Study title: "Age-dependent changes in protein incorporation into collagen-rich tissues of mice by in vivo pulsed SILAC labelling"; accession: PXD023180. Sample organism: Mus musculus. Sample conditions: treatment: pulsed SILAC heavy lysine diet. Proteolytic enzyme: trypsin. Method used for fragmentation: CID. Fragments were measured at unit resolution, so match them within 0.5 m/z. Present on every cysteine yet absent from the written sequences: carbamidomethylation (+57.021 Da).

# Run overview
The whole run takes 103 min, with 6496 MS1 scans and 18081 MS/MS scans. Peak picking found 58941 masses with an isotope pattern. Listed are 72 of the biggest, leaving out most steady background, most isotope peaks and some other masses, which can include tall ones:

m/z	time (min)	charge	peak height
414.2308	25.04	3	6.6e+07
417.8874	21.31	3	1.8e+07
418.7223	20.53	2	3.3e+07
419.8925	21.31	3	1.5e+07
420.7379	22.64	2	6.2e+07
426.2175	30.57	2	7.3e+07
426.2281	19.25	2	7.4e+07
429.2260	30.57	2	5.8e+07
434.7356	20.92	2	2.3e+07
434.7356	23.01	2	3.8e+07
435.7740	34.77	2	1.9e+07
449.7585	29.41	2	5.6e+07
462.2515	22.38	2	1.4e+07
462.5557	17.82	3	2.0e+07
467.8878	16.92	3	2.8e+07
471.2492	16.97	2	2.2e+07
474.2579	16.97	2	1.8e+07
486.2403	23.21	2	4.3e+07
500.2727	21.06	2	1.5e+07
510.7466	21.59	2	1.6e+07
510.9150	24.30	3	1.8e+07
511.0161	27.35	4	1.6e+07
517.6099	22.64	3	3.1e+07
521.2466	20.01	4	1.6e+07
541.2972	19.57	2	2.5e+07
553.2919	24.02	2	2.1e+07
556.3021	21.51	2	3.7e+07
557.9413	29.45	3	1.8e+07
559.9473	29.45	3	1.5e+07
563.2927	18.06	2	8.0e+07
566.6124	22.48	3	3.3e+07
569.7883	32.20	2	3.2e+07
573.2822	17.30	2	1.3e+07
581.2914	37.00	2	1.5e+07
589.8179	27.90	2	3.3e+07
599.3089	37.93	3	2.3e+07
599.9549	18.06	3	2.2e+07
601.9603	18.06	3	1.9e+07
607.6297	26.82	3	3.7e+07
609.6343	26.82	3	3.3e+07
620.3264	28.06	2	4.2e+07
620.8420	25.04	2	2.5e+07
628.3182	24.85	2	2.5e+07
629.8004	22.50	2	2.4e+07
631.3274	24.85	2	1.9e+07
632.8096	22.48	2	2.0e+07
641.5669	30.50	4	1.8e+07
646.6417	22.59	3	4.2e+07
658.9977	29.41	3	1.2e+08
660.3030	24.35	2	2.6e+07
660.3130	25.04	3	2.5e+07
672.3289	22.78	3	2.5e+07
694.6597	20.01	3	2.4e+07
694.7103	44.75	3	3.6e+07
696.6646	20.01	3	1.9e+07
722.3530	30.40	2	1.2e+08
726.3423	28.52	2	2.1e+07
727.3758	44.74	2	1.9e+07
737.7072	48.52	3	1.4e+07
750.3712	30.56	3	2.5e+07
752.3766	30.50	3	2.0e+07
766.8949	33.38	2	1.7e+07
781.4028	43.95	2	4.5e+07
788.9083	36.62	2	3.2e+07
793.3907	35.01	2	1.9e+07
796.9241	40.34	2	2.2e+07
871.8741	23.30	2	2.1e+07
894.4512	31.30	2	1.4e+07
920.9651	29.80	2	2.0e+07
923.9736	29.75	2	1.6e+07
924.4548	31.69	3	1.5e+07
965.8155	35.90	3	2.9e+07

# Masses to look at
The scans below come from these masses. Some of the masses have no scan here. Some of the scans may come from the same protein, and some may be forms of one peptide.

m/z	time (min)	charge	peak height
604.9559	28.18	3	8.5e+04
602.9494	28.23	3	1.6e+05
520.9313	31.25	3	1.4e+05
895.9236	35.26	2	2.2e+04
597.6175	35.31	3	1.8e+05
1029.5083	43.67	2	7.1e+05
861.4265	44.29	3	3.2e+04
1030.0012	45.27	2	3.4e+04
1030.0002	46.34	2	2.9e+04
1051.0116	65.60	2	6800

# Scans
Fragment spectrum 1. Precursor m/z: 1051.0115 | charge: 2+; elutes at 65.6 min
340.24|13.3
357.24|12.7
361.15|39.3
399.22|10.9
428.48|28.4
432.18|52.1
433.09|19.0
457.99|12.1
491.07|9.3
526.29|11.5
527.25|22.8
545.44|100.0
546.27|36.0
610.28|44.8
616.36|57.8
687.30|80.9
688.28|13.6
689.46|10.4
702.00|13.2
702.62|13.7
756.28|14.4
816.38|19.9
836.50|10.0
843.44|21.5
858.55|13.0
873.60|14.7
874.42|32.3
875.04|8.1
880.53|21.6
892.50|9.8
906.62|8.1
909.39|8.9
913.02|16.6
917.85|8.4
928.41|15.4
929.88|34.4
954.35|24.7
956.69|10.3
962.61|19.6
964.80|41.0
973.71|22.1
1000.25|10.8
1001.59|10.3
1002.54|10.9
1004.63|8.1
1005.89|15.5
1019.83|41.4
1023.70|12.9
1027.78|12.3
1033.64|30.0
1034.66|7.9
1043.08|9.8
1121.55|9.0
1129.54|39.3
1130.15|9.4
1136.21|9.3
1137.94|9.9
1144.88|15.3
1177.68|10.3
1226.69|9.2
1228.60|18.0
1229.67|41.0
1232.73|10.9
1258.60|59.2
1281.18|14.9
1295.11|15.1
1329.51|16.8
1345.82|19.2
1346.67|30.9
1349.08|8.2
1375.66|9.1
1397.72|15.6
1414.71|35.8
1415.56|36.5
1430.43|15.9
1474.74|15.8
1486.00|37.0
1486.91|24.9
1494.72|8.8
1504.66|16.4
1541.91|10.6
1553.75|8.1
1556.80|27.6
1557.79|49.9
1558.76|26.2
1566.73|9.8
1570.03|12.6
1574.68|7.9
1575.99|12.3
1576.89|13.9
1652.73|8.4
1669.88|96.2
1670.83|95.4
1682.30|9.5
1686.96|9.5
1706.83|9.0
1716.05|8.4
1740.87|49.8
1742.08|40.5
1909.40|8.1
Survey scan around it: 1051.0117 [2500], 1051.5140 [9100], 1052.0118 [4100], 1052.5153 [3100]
Likeliest peptide: [Carbamyl]-LEAAVTQSEQQGEAALADAR 90%
Source protein: Keratin, type II cuticular Hb6 (Krt86, P97861) (or a close relative)
Annotation: 357.24 b(3); 361.15 y(3); 428.48 b(4); 432.18 y(4); 433.09 y(4)+i; 527.25 b(5); 545.44 y(5); 546.27 y(5)+i; 610.28 b(6)-H2O; 616.36 y(6); 687.30 y(7); 688.28 y(7)+i; 756.28 b(7); 816.38 y(8); 843.44 b(8); 873.60 y(9); 954.35 b(9)-H2O; 1001.59 y(10); 1129.54 y(11); 1228.60 b(11); 1258.60 y(12); 1345.82 y(13); 1397.72 b(13)-NH3; 1414.71 b(13); 1415.56 b(13)+i; 1556.80 b(15); 1574.68 y(15); 1652.73 b(16)-NH3; 1669.88 b(16); 1670.83 b(16)+i; 1740.87 b(17)

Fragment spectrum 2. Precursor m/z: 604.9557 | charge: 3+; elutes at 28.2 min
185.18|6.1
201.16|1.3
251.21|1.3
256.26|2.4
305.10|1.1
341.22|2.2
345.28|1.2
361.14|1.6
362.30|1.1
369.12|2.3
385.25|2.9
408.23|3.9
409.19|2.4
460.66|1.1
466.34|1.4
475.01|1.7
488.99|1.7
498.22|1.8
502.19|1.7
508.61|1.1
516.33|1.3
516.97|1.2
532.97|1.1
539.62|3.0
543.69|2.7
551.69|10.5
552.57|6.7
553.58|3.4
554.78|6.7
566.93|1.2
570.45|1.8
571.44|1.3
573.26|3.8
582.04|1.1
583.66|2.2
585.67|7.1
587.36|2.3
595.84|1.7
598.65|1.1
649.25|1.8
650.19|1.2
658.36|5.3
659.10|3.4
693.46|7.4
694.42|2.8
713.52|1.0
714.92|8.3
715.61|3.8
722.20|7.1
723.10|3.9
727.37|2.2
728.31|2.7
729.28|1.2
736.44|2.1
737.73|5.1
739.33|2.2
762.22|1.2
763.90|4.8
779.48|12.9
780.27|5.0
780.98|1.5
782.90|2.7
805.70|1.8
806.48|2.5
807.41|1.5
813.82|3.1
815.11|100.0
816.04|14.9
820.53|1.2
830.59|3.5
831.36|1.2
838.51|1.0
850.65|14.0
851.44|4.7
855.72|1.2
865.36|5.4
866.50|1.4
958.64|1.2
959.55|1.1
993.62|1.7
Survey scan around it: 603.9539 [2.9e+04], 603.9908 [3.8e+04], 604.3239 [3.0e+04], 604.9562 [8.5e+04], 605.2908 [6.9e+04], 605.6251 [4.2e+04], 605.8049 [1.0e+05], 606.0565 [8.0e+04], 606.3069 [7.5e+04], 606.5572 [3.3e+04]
Likeliest peptide: LAAELNHAQESM[Oxidation]EGYK[Label:13C(6)] 99%
Source protein: Keratin, type II cuticular Hb6 (Krt86, P97861) (or a close relative)
Annotation: 185.18 b(2); 256.26 b(3); 385.25 b(4); 658.36 y(11)(2+); 714.92 y(12)(2+); 736.44 y(6); 779.48 y(13)(2+); 815.11 y(14)(2+); 850.65 y(15)(2+); 865.36 y(7); 866.50 y(7)+i

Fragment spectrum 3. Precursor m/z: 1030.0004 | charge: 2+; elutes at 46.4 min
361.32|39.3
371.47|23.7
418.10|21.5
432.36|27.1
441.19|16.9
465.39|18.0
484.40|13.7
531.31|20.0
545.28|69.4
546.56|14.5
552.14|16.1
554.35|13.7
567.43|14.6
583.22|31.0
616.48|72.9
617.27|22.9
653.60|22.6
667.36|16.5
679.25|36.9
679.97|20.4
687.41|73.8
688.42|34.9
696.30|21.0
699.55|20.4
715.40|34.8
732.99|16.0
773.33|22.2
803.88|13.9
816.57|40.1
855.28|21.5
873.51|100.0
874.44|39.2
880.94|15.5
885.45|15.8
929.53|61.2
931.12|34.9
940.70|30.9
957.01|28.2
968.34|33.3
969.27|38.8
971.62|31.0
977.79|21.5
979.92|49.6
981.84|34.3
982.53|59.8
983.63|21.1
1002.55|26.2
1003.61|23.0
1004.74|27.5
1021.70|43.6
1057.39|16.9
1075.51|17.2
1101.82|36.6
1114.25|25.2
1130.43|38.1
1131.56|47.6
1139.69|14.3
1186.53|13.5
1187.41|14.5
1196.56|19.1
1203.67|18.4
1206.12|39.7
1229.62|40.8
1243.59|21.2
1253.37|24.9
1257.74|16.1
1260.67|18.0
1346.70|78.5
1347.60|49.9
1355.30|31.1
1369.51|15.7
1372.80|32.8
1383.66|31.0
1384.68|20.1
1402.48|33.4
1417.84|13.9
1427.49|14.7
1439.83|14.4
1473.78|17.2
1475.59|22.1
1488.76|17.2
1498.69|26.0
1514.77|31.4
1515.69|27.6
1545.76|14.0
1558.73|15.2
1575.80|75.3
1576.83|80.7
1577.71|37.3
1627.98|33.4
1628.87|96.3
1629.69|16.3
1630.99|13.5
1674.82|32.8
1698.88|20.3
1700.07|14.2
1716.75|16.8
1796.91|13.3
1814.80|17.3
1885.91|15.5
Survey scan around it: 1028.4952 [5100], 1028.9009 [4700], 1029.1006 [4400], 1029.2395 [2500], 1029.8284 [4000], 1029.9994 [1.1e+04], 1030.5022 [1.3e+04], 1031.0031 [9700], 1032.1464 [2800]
Against scan 1, this peptide measures about 42.02 Da lighter. The peaks in common include scan 1's y(3), y(4), y(5), y(6), y(7), y(8) and y(9). Moved by the same mass: that scan's b(11) to 1186.53, b(13) to 1372.80, b(15) to 1514.77, b(16) to 1627.98, b(17) to 1698.88.
Likeliest peptide: LEAAVTQSEQQ[Deamidated]GEAALADAR 95%
Source protein: Keratin, type II cuticular Hb6 (Krt86, P97861) (or a close relative)
Annotation: 361.32 y(3); 432.36 y(4); 484.40 b(5); 545.28 y(5); 567.43 b(6)-H2O; 616.48 y(6); 687.41 y(7); 688.42 y(7)+i; 696.30 b(7)-NH3; 816.57 y(8); 873.51 y(9); 874.44 y(9)+i; 929.53 b(9); 1002.55 y(10); 1057.39 b(10); 1130.43 y(11); 1186.53 b(11); 1243.59 b(12); 1346.70 y(13); 1347.60 y(13)+i; 1372.80 b(13); 1514.77 b(15); 1515.69 b(15)+i; 1558.73 y(15)-NH3; 1575.80 y(15); 1576.83 y(15)+i; 1627.98 b(16); 1674.82 y(16); 1698.88 b(17); 1700.07 b(17)+i; 1796.91 b(18)-NH3

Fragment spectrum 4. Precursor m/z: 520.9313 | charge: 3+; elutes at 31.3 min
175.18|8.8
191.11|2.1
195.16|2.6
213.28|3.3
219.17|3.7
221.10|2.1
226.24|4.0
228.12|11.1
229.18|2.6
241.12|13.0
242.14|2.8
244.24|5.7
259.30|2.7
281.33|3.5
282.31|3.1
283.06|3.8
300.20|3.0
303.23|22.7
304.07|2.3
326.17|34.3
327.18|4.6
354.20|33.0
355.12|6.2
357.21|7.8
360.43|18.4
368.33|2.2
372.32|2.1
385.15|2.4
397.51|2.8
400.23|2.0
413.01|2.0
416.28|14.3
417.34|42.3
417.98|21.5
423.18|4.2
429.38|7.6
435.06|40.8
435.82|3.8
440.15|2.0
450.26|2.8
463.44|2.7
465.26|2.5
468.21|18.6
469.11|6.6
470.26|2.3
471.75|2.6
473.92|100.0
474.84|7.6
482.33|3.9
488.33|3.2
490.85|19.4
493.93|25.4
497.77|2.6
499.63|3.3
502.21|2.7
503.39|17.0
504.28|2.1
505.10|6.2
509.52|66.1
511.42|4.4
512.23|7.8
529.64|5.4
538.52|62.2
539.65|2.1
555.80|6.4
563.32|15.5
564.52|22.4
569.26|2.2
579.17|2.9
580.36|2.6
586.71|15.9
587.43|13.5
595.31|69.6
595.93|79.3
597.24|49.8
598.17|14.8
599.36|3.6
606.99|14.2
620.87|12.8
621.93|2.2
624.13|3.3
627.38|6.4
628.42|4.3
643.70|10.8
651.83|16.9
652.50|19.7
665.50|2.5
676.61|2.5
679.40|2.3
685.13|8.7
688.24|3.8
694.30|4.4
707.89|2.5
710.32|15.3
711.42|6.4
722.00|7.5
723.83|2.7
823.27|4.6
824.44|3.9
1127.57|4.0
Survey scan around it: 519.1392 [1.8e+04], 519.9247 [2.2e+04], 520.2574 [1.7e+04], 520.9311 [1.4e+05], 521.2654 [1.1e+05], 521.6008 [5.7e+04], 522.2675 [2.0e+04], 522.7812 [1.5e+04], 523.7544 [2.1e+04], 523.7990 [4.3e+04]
Likeliest peptide: EEINELNRM[Oxidation]IQR 99%
Source protein: Keratin, type II cuticular Hb6 (Krt86, P97861) (or a close relative)
Annotation: 175.18 y(1); 241.12 b(2)-H2O; 303.23 y(2); 354.20 b(3)-H2O; 355.12 b(3)-H2O+i; 360.43 y(5)(2+); 372.32 b(3); 416.28 y(3); 417.34 y(6)(2+); 435.06 y(10)(3+); 468.21 b(4)-H2O; 473.92 y(7)(2+); 490.85 b(8)-H2O(2+); 538.52 y(8)(2+); 563.32 y(4); 564.52 b(9)-H2O(2+); 595.31 y(9)(2+); 597.24 b(5)-H2O; 598.17 b(5)-H2O+i; 620.87 b(10)-H2O(2+); 651.83 y(10)(2+); 685.13 b(11)-H2O(2+); 710.32 b(6)-H2O; 711.42 b(6)-H2O+i

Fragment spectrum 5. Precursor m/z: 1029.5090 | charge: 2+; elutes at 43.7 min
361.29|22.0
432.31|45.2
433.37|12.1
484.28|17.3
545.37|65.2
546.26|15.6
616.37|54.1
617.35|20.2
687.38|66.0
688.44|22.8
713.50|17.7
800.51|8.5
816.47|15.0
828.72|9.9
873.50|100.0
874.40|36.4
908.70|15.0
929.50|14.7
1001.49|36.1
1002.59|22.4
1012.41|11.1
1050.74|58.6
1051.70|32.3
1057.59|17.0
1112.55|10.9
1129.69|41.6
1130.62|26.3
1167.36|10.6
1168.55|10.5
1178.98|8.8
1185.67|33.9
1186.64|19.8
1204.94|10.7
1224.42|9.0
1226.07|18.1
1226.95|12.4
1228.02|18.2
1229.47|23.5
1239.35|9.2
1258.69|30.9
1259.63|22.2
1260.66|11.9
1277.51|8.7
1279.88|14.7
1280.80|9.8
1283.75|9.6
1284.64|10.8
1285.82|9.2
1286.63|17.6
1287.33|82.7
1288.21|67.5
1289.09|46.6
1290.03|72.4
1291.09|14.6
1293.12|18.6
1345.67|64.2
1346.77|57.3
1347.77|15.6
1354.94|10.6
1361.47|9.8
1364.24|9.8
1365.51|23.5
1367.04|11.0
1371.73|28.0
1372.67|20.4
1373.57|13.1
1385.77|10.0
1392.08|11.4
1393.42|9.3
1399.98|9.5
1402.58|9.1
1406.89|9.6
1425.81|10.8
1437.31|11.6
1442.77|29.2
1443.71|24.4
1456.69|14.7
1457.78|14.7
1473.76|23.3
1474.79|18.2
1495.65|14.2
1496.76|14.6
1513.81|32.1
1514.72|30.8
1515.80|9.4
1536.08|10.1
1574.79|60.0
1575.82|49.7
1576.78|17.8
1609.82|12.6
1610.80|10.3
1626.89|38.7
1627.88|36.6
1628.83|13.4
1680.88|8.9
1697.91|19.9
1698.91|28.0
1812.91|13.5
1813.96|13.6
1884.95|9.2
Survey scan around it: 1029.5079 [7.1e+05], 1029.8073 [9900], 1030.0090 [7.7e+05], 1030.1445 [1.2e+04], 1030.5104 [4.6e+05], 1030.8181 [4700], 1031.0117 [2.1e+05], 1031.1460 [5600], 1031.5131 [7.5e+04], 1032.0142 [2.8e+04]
Against scan 3, the neutral mass is about 0.98 Da lighter. Recurring here: that scan's b(10), y(3), y(4), y(5), y(6), y(7), y(8) and y(9).
Likeliest peptide: LEAAVTQSEQQGEAALADAR 99%
Source protein: Keratin, type II cuticular Hb6 (Krt86, P97861) (or a close relative)
Annotation: 361.29 y(3); 432.31 y(4); 433.37 y(4)+i; 484.28 b(5); 545.37 y(5); 546.26 y(5)+i; 616.37 y(6); 617.35 y(6)+i; 687.38 y(7); 688.44 y(7)+i; 713.50 b(7); 800.51 b(8); 816.47 y(8); 873.50 y(9); 874.40 y(9)+i; 908.70 y(18)(2+); 929.50 b(9); 1001.49 y(10); 1002.59 y(10)+i; 1057.59 b(10); 1112.55 y(11)-NH3; 1129.69 y(11); 1130.62 y(11)+i; 1185.67 b(11); 1186.64 b(11)+i; 1258.69 y(12); 1259.63 y(12)+i; 1345.67 y(13); 1346.77 y(13)+i; 1371.73 b(13); 1372.67 b(13)+i; 1425.81 b(14)-NH3; 1442.77 b(14); 1443.71 b(14)+i; 1473.76 y(14); 1474.79 y(14)+i; 1496.76 b(15)-NH3; 1513.81 b(15); 1514.72 b(15)+i; 1574.79 y(15); 1575.82 y(15)+i; 1609.82 b(16)-NH3; 1610.80 b(16)-NH3+i; 1626.89 b(16); 1627.88 b(16)+i; 1680.88 b(17)-NH3; 1697.91 b(17); 1812.91 b(18); 1813.96 b(18)+i

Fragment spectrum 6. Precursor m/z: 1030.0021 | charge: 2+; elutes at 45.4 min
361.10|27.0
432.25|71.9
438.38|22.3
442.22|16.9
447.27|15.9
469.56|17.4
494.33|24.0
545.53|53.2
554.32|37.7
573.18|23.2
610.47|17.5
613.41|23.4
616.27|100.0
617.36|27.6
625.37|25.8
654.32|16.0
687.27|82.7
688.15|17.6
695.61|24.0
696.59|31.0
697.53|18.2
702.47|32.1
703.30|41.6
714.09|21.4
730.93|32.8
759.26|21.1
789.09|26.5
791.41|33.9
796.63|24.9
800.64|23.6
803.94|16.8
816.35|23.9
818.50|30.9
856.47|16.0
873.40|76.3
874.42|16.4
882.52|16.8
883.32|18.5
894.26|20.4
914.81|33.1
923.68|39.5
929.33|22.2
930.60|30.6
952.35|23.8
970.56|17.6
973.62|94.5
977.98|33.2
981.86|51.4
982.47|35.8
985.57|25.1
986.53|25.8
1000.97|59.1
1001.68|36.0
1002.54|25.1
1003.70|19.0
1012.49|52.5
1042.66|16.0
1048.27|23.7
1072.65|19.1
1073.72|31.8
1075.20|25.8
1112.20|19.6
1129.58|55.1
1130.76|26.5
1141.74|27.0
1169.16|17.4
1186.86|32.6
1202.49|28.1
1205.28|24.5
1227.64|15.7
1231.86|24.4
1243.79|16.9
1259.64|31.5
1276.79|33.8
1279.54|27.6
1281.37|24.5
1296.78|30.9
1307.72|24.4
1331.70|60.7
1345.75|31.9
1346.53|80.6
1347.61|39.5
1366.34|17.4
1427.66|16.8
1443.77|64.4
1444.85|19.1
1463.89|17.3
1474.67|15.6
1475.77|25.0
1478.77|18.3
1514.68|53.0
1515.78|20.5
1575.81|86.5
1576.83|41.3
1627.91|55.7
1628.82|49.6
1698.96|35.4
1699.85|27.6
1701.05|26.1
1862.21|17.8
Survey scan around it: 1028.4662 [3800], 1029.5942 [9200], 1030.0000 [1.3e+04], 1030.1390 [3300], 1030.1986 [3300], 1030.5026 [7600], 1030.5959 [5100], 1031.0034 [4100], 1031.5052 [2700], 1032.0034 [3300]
Same precursor as scan 3. Shared peaks include scan 3's y(4), y(5), y(6), y(7), y(8), y(9), y(13) and y(15).
Likeliest peptide: LEAAVTQSEQQ[Deamidated]GEAALADAR 55%; or LEAAVTQSEQ[Deamidated]QGEAALADAR 35%; or LEAAVTQ[Deamidated]SEQQGEAALADAR 5%
The doubt is over which residue is modified.
Source protein: Keratin, type II cuticular Hb6 (Krt86, P97861) (or a close relative)
Annotation (best match): 361.10 y(3); 432.25 y(4); 545.53 y(5); 616.27 y(6); 617.36 y(6)+i; 687.27 y(7); 688.15 y(7)+i; 800.64 b(8); 816.35 y(8); 856.47 y(9)-NH3; 873.40 y(9); 874.42 y(9)+i; 929.33 b(9); 973.62 y(19)(2+); 985.57 y(10)-NH3; 1243.79 b(12); 1259.64 y(12); 1346.53 y(13); 1347.61 y(13)+i; 1443.77 b(14); 1444.85 b(14)+i; 1474.67 y(14); 1514.68 b(15); 1515.78 b(15)+i; 1575.81 y(15); 1576.83 y(15)+i; 1627.91 b(16); 1628.82 b(16)+i; 1698.96 b(17); 1699.85 b(17)+i

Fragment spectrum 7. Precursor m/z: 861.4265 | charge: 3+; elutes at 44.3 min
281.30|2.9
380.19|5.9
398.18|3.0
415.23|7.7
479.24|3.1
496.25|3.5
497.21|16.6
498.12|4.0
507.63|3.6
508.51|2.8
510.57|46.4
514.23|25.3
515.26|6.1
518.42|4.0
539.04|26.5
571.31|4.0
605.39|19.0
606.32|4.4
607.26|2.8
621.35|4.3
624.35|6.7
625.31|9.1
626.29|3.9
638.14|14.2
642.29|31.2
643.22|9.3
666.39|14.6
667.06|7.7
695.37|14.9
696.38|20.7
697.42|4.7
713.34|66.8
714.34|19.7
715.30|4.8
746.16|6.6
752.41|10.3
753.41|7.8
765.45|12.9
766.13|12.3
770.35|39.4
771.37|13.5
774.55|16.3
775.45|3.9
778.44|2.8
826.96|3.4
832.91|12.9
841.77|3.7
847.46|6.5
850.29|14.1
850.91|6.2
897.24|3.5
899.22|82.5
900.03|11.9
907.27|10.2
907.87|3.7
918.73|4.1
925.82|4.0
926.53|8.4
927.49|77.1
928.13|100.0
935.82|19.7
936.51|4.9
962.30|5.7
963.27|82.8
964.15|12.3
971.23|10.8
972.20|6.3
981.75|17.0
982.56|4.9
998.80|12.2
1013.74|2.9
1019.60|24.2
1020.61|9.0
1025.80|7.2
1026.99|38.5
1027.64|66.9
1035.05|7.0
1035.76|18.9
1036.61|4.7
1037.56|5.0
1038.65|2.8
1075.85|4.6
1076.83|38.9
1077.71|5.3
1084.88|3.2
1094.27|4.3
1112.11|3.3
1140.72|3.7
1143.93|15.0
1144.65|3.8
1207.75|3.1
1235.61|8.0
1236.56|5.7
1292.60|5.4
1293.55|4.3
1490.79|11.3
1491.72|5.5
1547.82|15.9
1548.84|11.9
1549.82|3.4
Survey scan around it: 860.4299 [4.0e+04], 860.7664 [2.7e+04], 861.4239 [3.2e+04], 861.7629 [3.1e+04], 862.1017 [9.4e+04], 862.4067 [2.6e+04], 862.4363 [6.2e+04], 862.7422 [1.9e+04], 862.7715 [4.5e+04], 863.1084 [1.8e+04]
Likeliest peptide: no reliable match

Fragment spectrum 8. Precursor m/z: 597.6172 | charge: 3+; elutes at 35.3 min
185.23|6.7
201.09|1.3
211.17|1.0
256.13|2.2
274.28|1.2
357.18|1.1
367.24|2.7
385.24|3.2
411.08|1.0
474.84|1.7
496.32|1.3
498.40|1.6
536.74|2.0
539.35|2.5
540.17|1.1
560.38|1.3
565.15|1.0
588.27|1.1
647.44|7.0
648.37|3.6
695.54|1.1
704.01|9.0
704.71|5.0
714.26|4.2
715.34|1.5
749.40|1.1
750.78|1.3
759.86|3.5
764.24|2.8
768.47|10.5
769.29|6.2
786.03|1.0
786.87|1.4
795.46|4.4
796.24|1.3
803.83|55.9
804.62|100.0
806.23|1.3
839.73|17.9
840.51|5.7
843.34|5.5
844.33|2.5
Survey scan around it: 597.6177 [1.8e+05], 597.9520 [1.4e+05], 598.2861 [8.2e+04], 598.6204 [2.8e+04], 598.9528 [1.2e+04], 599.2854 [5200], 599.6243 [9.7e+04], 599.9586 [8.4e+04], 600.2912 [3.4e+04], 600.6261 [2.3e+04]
Relative to scan 2, the neutral mass is about 22.02 Da lighter. The peaks in common include that scan's b(2), b(3) and b(4). Moved by the same mass, divided by the ion's charge: that scan's y(6) to 714.26, y(7) to 843.34, y(11)(2+) to 647.44, y(13)(2+) to 768.47, y(14)(2+) to 803.83.
Likeliest peptide: LAAELNHAQESMEGYK 99%
Source protein: Keratin, type II cuticular Hb6 (Krt86, P97861) (or a close relative)
Annotation: 185.23 b(2); 256.13 b(3); 385.24 b(4); 539.35 b(10)(2+); 647.44 y(11)(2+); 704.01 y(12)(2+) or b(13)-H2O(2+); 714.26 y(6); 715.34 y(6)+i; 768.47 y(13)(2+); 803.83 y(14)(2+); 839.73 y(15)(2+); 843.34 y(7); 844.33 y(7)+i

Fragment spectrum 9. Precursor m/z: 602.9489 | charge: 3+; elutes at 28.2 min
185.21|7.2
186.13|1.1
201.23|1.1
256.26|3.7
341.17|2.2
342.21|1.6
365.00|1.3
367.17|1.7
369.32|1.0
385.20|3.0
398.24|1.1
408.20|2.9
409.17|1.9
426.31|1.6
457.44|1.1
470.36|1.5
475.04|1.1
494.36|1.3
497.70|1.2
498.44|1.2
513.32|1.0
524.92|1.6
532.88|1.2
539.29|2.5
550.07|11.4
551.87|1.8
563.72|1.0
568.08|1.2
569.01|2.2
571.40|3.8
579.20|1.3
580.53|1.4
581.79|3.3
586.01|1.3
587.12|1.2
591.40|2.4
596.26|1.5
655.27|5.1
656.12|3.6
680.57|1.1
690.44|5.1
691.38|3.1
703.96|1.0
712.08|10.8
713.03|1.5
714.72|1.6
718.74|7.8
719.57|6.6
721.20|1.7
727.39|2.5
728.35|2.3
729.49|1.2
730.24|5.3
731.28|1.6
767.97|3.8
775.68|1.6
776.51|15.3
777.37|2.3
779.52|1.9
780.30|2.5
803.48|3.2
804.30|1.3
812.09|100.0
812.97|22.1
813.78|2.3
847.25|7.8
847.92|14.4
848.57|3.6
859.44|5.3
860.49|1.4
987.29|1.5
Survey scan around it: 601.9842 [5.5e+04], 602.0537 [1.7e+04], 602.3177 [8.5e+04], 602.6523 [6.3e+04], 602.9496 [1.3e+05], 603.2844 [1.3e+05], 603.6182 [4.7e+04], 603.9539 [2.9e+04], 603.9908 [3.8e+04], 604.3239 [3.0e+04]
Relative to scan 2, this peptide measures about 6.02 Da lighter. The peaks in common include scan 2's b(2), b(3) and b(4). Moved by the same mass, divided by the ion's charge: scan 2's y(6) to 730.24, y(7) to 859.44, y(11)(2+) to 655.27, y(13)(2+) to 776.51, y(14)(2+) to 812.09.
Likeliest peptide: LAAELNHAQESM[Oxidation]EGYK 99%
Source protein: Keratin, type II cuticular Hb6 (Krt86, P97861) (or a close relative)
Annotation: 185.21 b(2); 256.26 b(3); 385.20 b(4); 539.29 b(10)(2+); 655.27 y(11)(2+); 712.08 y(12)(2+) or b(13)-H2O(2+); 730.24 y(6); 731.28 y(6)+i; 776.51 y(13)(2+); 812.09 y(14)(2+); 859.44 y(7); 860.49 y(7)+i

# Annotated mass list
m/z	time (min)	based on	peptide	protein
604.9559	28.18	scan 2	LAAELNHAQESM[Oxidation]EGYK[Label:13C(6)]	Krt86 (or a close relative)
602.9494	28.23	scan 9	LAAELNHAQESM[Oxidation]EGYK	Krt86 (or a close relative)
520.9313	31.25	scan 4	EEINELNRM[Oxidation]IQR	Krt86 (or a close relative)
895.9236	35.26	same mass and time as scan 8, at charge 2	LAAELNHAQESMEGYK	Krt86 (or a close relative)
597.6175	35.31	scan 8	LAAELNHAQESMEGYK	Krt86 (or a close relative)
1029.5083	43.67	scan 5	LEAAVTQSEQQGEAALADAR	Krt86 (or a close relative)
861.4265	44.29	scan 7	unassigned	-
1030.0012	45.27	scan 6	LEAAVTQSEQQ[Deamidated]GEAALADAR (site uncertain)	Krt86 (or a close relative)
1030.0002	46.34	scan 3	LEAAVTQSEQQ[Deamidated]GEAALADAR	Krt86 (or a close relative)
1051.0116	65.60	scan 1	[Carbamyl]-LEAAVTQSEQQGEAALADAR	Krt86 (or a close relative)

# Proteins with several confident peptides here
- Scans 1, 2, 3, 4, 5, 6, 8 and 9: 3 peptides of Keratin, type II cuticular Hb6 (Krt86, P97861). These scans cover residues 176-191, 320-331 and 346-365 of its 486 residues. Each could also come from a close relative.